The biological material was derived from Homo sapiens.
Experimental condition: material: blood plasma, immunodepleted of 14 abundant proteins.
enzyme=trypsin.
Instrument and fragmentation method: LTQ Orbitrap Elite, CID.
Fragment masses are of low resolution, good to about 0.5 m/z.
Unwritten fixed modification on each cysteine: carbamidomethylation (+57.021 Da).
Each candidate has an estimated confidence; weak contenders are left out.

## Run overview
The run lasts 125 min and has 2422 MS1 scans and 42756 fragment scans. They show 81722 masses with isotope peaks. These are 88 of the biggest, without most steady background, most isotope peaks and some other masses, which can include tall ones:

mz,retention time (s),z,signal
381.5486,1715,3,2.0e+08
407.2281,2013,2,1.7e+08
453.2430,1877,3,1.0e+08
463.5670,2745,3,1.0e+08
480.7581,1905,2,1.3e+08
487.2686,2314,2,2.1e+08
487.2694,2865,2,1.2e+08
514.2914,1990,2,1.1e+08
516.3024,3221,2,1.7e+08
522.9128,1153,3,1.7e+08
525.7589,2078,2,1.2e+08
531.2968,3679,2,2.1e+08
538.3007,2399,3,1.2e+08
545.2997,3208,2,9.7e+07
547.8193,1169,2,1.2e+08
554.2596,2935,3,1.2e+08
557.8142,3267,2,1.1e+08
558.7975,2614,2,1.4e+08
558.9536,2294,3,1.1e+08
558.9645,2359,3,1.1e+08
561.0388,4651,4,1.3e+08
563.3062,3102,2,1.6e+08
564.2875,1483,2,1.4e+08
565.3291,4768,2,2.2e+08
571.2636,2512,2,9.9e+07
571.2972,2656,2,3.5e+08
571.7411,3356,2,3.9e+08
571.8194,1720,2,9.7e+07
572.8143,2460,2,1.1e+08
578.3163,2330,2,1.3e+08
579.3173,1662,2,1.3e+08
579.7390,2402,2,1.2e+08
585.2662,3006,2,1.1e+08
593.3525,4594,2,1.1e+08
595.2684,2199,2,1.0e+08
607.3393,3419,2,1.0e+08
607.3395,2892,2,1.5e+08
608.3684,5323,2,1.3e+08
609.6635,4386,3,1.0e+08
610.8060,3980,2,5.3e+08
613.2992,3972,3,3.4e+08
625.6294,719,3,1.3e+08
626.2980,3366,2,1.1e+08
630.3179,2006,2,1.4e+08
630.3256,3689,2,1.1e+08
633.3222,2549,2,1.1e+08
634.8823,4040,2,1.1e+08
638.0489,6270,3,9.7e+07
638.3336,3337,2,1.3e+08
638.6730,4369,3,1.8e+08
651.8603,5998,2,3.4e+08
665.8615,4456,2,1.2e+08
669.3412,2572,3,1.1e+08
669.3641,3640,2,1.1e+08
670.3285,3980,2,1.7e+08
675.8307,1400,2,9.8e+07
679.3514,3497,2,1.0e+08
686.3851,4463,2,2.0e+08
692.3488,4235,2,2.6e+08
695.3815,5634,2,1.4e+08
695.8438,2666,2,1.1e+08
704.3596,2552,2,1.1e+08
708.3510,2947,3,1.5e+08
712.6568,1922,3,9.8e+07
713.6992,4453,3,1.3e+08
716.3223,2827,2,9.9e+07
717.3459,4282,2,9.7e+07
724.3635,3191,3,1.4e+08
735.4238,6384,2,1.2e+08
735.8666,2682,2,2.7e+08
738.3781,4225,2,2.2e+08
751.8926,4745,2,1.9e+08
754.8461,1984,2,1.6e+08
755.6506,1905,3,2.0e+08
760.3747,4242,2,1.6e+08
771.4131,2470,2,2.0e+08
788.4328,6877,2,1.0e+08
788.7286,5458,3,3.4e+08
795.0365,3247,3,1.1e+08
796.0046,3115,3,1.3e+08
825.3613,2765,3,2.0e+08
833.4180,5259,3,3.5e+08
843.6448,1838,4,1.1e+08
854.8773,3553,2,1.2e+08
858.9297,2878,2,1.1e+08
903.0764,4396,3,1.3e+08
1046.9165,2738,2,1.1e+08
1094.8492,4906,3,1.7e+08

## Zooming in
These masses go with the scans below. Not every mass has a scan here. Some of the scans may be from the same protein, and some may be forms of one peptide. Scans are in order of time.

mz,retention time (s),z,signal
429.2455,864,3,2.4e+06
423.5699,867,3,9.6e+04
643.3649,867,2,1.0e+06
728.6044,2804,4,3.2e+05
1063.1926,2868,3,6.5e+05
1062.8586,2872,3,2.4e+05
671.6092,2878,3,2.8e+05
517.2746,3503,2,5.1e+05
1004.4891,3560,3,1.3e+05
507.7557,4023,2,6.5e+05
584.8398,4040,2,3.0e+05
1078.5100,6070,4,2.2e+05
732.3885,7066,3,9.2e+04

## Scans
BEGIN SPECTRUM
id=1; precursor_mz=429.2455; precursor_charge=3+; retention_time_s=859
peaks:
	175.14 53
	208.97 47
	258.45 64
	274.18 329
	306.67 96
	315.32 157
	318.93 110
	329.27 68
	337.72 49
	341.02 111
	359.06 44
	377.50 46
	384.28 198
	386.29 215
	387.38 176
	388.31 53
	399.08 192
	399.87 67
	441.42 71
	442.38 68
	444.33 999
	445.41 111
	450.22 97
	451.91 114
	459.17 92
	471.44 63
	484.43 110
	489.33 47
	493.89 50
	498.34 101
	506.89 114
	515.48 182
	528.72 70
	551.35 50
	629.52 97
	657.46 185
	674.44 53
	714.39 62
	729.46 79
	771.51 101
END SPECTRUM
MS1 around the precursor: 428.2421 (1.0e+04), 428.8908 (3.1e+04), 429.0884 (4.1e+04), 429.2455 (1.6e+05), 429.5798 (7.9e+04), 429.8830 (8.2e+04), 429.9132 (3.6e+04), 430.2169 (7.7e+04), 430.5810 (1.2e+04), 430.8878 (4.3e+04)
Rank 1: KAAISGENAGLVR
Confidence in the match: 99%
Lower-ranked matches: none
Source protein: Inter-alpha-trypsin inhibitor heavy chain H1 (ITIH1, P19827)
Peak assignments: 175.14 (y_1), 258.45 (y_5²⁺), 274.18 (y_2), 315.32 (y_6²⁺), 329.27 (b_7²⁺), 384.28 (b_4), 386.29 (b_8²⁺), 441.42 (b_10-H2O²⁺), 444.33 (y_4), 445.41 (y_4 13C), 450.22 (b_10²⁺), 451.91 (y_9²⁺), 471.44 (b_5), 506.89 (b_11²⁺), 515.48 (y_5), 629.52 (y_6), 657.46 (b_7), 771.51 (b_8)

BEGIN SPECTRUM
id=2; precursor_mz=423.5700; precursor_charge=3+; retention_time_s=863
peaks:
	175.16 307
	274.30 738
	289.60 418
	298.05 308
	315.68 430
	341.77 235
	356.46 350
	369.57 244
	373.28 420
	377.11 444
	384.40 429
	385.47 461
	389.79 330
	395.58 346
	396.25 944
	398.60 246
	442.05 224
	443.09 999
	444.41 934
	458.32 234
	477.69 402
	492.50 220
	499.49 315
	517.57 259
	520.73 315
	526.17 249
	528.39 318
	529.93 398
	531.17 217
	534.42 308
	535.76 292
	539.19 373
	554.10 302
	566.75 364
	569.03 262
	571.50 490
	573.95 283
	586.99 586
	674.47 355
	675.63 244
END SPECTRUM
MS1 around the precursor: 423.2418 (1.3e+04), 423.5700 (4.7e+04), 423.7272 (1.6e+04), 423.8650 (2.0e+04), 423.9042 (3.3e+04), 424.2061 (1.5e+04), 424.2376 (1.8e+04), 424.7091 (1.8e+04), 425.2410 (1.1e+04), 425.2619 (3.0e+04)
Compared with scan 1, the neutral mass is about 17.03 Da lighter. Recurring here: that scan's b_4, y_1, y_2 and y_4. Shifted by that mass, divided by the ion's charge: scan 1's b_10²⁺ to 442.05.
Rank 1: KAAISGEN(-nh3)AGLVR
Confidence in the match: 60%
Lower-ranked matches: another sequence or form 40%
Source protein: Inter-alpha-trypsin inhibitor heavy chain H1 (ITIH1, P19827), if the peptide is right
Peak assignments: 175.16 (y_1), 274.30 (y_2), 384.40 (b_4), 442.05 (b_10²⁺), 444.41 (y_4), 528.39 (b_6), 535.76 (y_11²⁺)

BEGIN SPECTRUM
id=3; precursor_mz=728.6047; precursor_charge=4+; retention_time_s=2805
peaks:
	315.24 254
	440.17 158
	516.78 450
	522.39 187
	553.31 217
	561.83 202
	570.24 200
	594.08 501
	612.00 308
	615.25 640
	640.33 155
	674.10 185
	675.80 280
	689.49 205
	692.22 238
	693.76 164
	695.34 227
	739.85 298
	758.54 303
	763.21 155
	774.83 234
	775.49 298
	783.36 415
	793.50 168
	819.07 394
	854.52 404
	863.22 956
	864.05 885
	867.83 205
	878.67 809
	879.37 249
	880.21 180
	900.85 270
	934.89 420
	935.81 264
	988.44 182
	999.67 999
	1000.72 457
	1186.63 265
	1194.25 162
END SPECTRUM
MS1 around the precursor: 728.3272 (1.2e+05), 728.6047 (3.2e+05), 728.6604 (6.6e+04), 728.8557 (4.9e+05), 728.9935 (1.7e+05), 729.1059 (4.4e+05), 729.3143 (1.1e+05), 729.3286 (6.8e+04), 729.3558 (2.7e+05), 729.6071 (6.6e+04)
Rank 1: GHVLFRPTVSQQQSCPTCSTSLLNGH
Confidence in the match: 90%
Lower-ranked matches: none
Source protein: Inter-alpha-trypsin inhibitor heavy chain H1 (ITIH1, P19827)
Peak assignments: 440.17 (y_4), 553.31 (y_5), 594.08 (y_11²⁺), 612.00 (b_11²⁺), 640.33 (y_6), 674.10 (y_12²⁺), 675.80 (b_12²⁺), 695.34 (b_18³⁺), 739.85 (b_13²⁺), 783.36 (b_14²⁺), 854.52 (b_15-H2O²⁺), 863.22 (b_15²⁺), 988.44 (y_9), 1186.63 (y_11)

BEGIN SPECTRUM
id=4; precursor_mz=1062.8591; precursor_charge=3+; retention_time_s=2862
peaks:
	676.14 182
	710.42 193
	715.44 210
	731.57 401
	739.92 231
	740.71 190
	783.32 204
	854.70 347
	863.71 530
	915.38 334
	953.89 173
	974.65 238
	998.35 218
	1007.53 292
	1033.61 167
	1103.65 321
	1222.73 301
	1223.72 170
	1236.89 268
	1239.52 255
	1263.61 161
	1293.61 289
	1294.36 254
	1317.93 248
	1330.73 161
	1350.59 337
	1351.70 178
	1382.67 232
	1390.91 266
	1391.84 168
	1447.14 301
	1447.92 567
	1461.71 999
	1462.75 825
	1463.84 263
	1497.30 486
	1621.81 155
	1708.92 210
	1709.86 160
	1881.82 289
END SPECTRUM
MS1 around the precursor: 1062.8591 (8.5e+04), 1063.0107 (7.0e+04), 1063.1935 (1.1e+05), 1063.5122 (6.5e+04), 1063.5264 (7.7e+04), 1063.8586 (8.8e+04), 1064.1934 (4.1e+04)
Compared with scan 3, the neutral mass is about 275.17 Da heavier. The peaks in common include scan 3's b_12²⁺, b_13²⁺, b_14²⁺ and b_15²⁺. Moved by the same mass, divided by the ion's charge: that scan's y_4 to 715.44 (y_6 here), y_6 to 915.38 (y_8 here), y_9 to 1263.61 (y_11 here), y_11 to 1461.71 (y_13 here), y_11²⁺ to 731.57 (y_13²⁺ here).
Rank 1: GHVLFRPTVSQQQSCPTCSTSLLNGHFK
Confidence in the match: 99%
Lower-ranked matches: none
Source protein: Inter-alpha-trypsin inhibitor heavy chain H1 (ITIH1, P19827)
Peak assignments: 676.14 (b_12²⁺), 710.42 (b_6), 715.44 (y_6), 731.57 (y_13²⁺), 739.92 (b_13²⁺), 783.32 (b_14²⁺), 854.70 (y_15²⁺ or b_15-H2O²⁺), 863.71 (b_15²⁺), 915.38 (y_8), 953.89 (b_17-NH3²⁺ or b_17-H2O²⁺), 998.35 (y_26³⁺ or y_9-H2O), 1007.53 (b_9), 1033.61 (b_18-H2O²⁺), 1103.65 (y_10), 1222.73 (b_11), 1223.72 (b_11 13C), 1236.89 (b_22²⁺), 1239.52 (y_22²⁺), 1263.61 (y_11), 1293.61 (b_23²⁺), 1350.59 (b_12 or b_24²⁺), 1390.91 (y_24²⁺), 1447.14 (y_25²⁺ or b_26²⁺), 1461.71 (y_13), 1462.75 (y_13 13C), 1621.81 (y_14), 1708.92 (y_15), 1709.86 (y_15 13C)

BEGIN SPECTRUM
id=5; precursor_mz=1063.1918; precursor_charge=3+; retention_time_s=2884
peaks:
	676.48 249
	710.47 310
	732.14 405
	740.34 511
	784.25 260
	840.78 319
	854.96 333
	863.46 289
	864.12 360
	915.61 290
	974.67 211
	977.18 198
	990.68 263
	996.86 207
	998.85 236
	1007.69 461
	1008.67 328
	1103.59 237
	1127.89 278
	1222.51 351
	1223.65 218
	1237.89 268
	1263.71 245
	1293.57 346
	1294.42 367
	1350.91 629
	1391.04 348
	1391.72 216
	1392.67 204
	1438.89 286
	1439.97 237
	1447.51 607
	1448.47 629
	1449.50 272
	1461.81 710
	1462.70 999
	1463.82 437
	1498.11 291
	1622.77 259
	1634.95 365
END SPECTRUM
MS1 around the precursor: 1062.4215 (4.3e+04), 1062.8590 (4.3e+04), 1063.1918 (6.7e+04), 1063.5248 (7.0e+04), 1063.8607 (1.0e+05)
Rank 1: GHVLFRPTVSQQQSCPTCSTSLLNGHFK picked at isotope +1
Confidence in the match: 50%
Lower-ranked matches: GHVLFRPTVSQ(deam)QQSCPTCSTSLLNGHFK 20%; GHVLFRPTVSQQ(deam)QSCPTCSTSLLNGHFK 10%; another sequence or form 20%
Source protein: Inter-alpha-trypsin inhibitor heavy chain H1 (ITIH1, P19827)
Peak assignments under the best match: 710.47 (b_6), 854.96 (y_15²⁺), 863.46 (b_15²⁺), 915.61 (y_8), 990.68 (b_9-NH3), 1007.69 (b_9), 1008.67 (b_9 13C), 1103.59 (y_10), 1127.89 (b_20-H2O²⁺), 1263.71 (y_11), 1293.57 (b_23²⁺), 1350.91 (b_12), 1391.04 (y_24²⁺), 1447.51 (y_25²⁺ or b_26²⁺), 1461.81 (y_13)

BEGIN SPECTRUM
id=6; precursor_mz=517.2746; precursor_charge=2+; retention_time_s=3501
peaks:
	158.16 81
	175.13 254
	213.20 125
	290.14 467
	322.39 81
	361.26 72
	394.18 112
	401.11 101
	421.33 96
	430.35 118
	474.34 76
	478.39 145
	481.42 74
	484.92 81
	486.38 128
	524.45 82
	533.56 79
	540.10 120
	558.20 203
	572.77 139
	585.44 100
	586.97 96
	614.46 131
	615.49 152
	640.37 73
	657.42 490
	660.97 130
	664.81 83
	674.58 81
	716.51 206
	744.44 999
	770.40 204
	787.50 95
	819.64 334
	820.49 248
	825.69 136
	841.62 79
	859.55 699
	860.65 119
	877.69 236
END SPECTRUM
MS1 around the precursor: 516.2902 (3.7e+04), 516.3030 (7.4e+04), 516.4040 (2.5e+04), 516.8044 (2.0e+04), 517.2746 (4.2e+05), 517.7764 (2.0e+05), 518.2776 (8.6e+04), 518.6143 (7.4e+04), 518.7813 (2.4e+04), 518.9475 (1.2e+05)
Rank 1: (fo)-FALVREDR
Confidence in the match: 80%
Lower-ranked matches: another sequence or form 20%
Source protein: Alpha-1B-glycoprotein (A1BG, P04217), if the peptide is right
Peak assignments: 158.16 (y_1-NH3), 175.13 (y_1), 290.14 (y_2), 394.18 (y_6²⁺), 615.49 (b_5), 744.44 (b_6), 787.50 (y_6), 859.55 (b_7), 860.65 (b_7 13C)

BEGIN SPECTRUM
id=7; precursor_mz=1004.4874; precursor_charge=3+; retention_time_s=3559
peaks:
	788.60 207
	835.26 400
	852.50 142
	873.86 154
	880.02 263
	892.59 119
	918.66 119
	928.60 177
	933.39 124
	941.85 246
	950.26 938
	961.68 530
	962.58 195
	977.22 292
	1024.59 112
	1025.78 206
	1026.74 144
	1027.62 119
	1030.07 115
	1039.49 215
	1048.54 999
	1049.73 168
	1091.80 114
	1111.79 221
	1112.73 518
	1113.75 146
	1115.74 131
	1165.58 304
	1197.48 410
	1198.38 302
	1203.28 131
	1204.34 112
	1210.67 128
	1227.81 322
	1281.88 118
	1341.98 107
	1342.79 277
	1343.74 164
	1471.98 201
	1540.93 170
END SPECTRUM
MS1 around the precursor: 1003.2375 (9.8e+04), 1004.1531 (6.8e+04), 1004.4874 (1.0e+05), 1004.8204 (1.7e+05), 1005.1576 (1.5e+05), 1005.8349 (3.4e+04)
Rank 1: GMADQDGLKPTIDKPSEDSPPLEM(ox)LGPR picked at isotope +1
Confidence in the match: 25%
Lower-ranked matches: GMADQ(deam)DGLKPTIDKPSEDSPPLEM(ox)LGPR 10%; another sequence or form 65%
Source protein: Inter-alpha-trypsin inhibitor heavy chain H1 (ITIH1, P19827), if the peptide is right
Peak assignments under the best match: 788.60 (b_8), 835.26 (y_15²⁺), 892.59 (y_16²⁺ or b_17²⁺), 928.60 (y_8), 950.26 (b_18²⁺), 1025.78 (y_9), 1026.74 (y_9 13C), 1112.73 (y_10), 1113.75 (y_10 13C), 1197.48 (y_22²⁺), 1210.67 (b_12-NH3 or y_11-NH3), 1227.81 (y_11 or b_12), 1341.98 (b_25²⁺), 1342.79 (b_13), 1343.74 (b_13 13C), 1540.93 (y_14)

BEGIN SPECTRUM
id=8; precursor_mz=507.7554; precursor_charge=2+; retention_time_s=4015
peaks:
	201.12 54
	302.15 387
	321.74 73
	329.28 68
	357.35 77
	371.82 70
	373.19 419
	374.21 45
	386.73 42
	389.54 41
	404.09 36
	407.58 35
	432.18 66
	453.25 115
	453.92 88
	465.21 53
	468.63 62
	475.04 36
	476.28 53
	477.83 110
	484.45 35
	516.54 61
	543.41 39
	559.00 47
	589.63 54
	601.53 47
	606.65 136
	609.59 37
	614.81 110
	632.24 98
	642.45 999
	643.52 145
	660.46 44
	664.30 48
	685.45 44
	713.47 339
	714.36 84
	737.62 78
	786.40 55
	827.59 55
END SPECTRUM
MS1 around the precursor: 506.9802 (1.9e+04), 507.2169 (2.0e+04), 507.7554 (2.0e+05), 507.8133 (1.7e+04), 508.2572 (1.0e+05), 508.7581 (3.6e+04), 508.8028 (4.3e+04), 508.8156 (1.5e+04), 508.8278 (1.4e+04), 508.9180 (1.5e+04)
Rank 1: (fo)-CLAPLEGAR
Confidence in the match: 40%
Lower-ranked matches: another sequence or form 60%
Source protein: Alpha-1B-glycoprotein (A1BG, P04217), if the peptide is right
Peak assignments: 302.15 (b_2), 321.74 (y_6²⁺), 357.35 (y_7²⁺), 373.19 (b_3), 374.21 (b_3 13C), 432.18 (y_4), 453.25 (b_4-NH3), 642.45 (y_6), 643.52 (y_6 13C), 713.47 (y_7), 714.36 (y_7 13C)

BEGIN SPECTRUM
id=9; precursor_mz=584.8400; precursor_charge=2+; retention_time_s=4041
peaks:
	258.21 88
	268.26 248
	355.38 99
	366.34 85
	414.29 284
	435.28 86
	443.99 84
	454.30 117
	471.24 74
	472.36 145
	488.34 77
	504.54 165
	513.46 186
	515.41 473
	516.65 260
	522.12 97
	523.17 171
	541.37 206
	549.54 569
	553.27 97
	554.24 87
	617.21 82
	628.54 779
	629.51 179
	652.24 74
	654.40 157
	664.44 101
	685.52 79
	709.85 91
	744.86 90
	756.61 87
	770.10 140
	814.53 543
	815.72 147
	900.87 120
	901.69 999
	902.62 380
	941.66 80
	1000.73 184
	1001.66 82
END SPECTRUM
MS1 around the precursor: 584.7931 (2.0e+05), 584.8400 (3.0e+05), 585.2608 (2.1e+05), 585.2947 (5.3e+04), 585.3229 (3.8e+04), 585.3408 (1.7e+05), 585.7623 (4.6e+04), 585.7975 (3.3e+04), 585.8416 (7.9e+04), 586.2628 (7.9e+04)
Rank 1: APVSWITPGLK
Confidence in the match: 99%
Lower-ranked matches: none
Source protein: Alpha-1B-glycoprotein (A1BG, P04217)
Peak assignments: 258.21 (y_5²⁺), 268.26 (b_3), 355.38 (b_4), 414.29 (y_4), 515.41 (y_5), 541.37 (b_5), 549.54 (y_10²⁺), 628.54 (y_6), 629.51 (y_6 13C), 654.40 (b_6), 814.53 (y_7), 815.72 (y_7 13C), 901.69 (y_8), 902.62 (y_8 13C), 1000.73 (y_9), 1001.66 (y_9 13C)

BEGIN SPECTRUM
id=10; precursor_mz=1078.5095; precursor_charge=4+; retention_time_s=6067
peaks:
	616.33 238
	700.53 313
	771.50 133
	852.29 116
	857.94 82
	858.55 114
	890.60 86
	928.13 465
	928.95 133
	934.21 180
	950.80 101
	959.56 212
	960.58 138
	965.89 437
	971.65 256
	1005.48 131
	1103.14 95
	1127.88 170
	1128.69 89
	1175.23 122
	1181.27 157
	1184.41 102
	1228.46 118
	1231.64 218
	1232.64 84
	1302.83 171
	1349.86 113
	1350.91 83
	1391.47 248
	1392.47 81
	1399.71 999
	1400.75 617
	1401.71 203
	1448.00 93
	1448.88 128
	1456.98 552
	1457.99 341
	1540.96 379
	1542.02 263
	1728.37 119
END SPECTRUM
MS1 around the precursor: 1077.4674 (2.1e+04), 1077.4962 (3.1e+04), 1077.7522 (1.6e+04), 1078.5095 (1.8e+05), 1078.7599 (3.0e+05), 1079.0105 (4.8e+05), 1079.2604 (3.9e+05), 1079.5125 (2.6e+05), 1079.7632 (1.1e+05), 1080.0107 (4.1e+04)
Rank 1: YRLHDNQN(deam)GWSGDSAPVELILSDETLPAPEFSPEPESGR
Confidence in the match: 30%
Lower-ranked matches: YRLHDN(deam)QNGWSGDSAPVELILSDETLPAPEFSPEPESGR 5%; another sequence or form 65%
Too few site-determining ions to place the modification firmly.
Source protein: Alpha-1B-glycoprotein (A1BG, P04217), if the peptide is right
Peak assignments under the best match: 616.33 (y_11²⁺), 700.53 (y_13²⁺), 771.50 (y_7), 852.29 (b_15²⁺), 858.55 (y_8), 934.21 (b_25³⁺), 971.65 (b_26³⁺), 1005.48 (y_9), 1103.14 (b_30³⁺), 1127.88 (b_20²⁺), 1175.23 (b_21-H2O²⁺ or b_32-H2O³⁺), 1181.27 (b_32³⁺), 1184.41 (b_21²⁺), 1231.64 (y_11), 1232.64 (y_11 13C), 1302.83 (y_12), 1349.86 (b_24²⁺), 1391.47 (b_25-H2O²⁺), 1399.71 (y_13), 1400.75 (y_13 13C), 1448.00 (b_26-H2O²⁺), 1456.98 (b_26²⁺), 1540.96 (b_28²⁺)

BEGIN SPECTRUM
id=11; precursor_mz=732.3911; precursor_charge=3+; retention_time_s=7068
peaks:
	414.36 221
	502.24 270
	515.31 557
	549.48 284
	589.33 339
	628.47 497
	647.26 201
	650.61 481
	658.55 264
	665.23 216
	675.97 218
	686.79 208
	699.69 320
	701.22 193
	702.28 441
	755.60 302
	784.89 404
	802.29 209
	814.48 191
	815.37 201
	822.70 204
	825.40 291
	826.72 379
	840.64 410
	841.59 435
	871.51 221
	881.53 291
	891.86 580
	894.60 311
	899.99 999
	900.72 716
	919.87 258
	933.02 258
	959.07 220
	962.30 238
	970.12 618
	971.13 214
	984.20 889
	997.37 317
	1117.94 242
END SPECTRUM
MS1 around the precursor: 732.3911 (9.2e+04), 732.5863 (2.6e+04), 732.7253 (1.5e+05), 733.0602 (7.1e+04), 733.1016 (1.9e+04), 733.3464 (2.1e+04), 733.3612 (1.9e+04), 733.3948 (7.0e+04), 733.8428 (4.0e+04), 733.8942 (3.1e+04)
Rank 1: (fo)-SLPAPWLSM(ox)APVSWITPGLK
Confidence in the match: 25%
Lower-ranked matches: S(fo)LPAPWLSM(ox)APVSWITPGLK 10%; another sequence or form 65%
Too few site-determining ions to place the modification firmly.
Source protein: Alpha-1B-glycoprotein (A1BG, P04217), if the peptide is right
Peak assignments under the best match: 414.36 (y_4), 515.31 (y_5), 549.48 (y_10²⁺), 589.33 (b_11-H2O²⁺), 628.47 (y_6), 658.55 (y_12²⁺), 702.28 (y_13²⁺), 814.48 (y_7), 891.86 (b_16²⁺), 899.99 (y_16²⁺), 984.20 (y_18²⁺)

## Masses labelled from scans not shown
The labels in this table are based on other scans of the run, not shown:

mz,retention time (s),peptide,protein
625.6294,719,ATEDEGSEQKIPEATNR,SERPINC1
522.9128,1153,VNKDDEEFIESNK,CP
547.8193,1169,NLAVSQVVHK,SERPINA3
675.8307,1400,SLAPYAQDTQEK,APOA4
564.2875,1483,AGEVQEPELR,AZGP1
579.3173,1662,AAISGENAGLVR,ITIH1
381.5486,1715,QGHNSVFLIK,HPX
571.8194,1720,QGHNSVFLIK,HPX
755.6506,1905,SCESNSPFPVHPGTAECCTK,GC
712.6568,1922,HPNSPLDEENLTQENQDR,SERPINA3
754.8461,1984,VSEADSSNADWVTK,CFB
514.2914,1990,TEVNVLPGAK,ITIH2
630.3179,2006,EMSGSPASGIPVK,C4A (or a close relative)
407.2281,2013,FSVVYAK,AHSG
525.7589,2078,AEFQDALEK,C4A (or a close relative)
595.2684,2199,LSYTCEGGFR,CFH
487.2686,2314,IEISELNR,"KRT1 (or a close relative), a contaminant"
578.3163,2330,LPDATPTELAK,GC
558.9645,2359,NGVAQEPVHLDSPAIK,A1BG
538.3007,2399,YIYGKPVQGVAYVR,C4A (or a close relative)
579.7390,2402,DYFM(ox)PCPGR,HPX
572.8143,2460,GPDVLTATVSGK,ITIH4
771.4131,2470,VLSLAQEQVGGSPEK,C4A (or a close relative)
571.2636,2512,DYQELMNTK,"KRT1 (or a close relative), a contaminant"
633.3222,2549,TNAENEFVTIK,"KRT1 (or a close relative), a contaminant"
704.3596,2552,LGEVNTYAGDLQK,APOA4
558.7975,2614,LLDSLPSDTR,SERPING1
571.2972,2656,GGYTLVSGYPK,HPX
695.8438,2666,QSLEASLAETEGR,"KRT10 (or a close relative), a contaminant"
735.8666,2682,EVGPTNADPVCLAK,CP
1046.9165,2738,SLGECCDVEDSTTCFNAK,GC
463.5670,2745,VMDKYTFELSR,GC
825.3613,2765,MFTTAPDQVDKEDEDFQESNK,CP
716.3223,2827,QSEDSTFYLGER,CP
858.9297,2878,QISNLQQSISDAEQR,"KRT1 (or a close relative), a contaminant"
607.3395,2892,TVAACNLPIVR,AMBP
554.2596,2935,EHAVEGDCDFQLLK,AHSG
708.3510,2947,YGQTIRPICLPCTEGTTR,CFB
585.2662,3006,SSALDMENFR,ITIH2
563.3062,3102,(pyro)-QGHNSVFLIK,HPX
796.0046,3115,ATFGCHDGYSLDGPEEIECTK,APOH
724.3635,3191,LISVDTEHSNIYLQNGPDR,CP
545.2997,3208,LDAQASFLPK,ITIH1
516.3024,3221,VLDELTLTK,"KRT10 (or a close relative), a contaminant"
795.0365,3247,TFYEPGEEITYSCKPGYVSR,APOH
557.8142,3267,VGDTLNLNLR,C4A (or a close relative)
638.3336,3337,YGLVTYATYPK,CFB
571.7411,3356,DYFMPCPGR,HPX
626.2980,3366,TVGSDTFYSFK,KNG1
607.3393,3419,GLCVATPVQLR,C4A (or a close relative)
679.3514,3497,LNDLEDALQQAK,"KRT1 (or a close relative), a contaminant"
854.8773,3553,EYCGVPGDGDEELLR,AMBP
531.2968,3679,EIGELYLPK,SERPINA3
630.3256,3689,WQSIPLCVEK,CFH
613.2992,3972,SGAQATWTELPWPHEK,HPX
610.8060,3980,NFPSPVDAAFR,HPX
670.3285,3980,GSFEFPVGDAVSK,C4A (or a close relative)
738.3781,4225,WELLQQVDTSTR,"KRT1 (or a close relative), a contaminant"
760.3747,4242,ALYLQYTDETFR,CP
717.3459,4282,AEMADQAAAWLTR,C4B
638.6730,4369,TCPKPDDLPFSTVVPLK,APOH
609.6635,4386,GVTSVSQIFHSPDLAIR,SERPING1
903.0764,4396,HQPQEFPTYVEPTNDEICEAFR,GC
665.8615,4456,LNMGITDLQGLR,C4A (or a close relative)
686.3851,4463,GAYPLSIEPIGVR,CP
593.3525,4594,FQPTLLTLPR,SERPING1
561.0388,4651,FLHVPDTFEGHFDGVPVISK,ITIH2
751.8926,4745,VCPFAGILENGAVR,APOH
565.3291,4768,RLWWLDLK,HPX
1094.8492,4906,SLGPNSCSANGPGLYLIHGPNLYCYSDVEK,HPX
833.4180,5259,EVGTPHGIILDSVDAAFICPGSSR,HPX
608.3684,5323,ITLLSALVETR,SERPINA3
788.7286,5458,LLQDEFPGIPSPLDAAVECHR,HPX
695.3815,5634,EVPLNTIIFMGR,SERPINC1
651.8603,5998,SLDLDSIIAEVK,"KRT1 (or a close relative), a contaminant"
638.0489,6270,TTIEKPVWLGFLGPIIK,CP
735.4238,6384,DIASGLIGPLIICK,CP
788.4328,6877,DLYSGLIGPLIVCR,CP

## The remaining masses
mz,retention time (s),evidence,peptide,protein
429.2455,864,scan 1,KAAISGENAGLVR,ITIH1
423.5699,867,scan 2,KAAISGEN(-nh3)AGLVR (uncertain),"ITIH1, if the peptide is right"
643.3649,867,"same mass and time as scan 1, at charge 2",KAAISGENAGLVR,ITIH1
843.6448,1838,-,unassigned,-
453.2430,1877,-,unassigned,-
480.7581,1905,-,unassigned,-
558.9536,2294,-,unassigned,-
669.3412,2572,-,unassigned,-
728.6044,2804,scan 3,GHVLFRPTVSQQQSCPTCSTSLLNGH,ITIH1
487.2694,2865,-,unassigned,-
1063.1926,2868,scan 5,GHVLFRPTVSQQQSCPTCSTSLLNGHFK picked at isotope +1 (modification uncertain),ITIH1
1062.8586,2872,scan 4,GHVLFRPTVSQQQSCPTCSTSLLNGHFK,ITIH1
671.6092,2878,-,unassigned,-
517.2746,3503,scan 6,(fo)-FALVREDR (uncertain),"A1BG, if the peptide is right"
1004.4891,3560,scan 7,GMADQDGLKPTIDKPSEDSPPLEM(ox)LGPR picked at isotope +1 (only a guess),"ITIH1, if the peptide is right"
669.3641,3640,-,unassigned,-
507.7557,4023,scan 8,(fo)-CLAPLEGAR (only a guess),"A1BG, if the peptide is right"
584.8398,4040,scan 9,APVSWITPGLK,A1BG
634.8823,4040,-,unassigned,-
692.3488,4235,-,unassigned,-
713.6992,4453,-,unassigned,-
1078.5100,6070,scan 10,YRLHDNQN(deam)GWSGDSAPVELILSDETLPAPEFSPEPESGR (only a guess),"A1BG, if the peptide is right"
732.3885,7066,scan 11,(fo)-SLPAPWLSM(ox)APVSWITPGLK (only a guess),"A1BG, if the peptide is right"

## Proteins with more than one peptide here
- Scans 1, 3, 4 and 5: 3 peptides of Inter-alpha-trypsin inhibitor heavy chain H1 (ITIH1, P19827). These scans cover residues 125-137 and 230-257 of its 911 residues. Scans 2 and 7 may belong here too.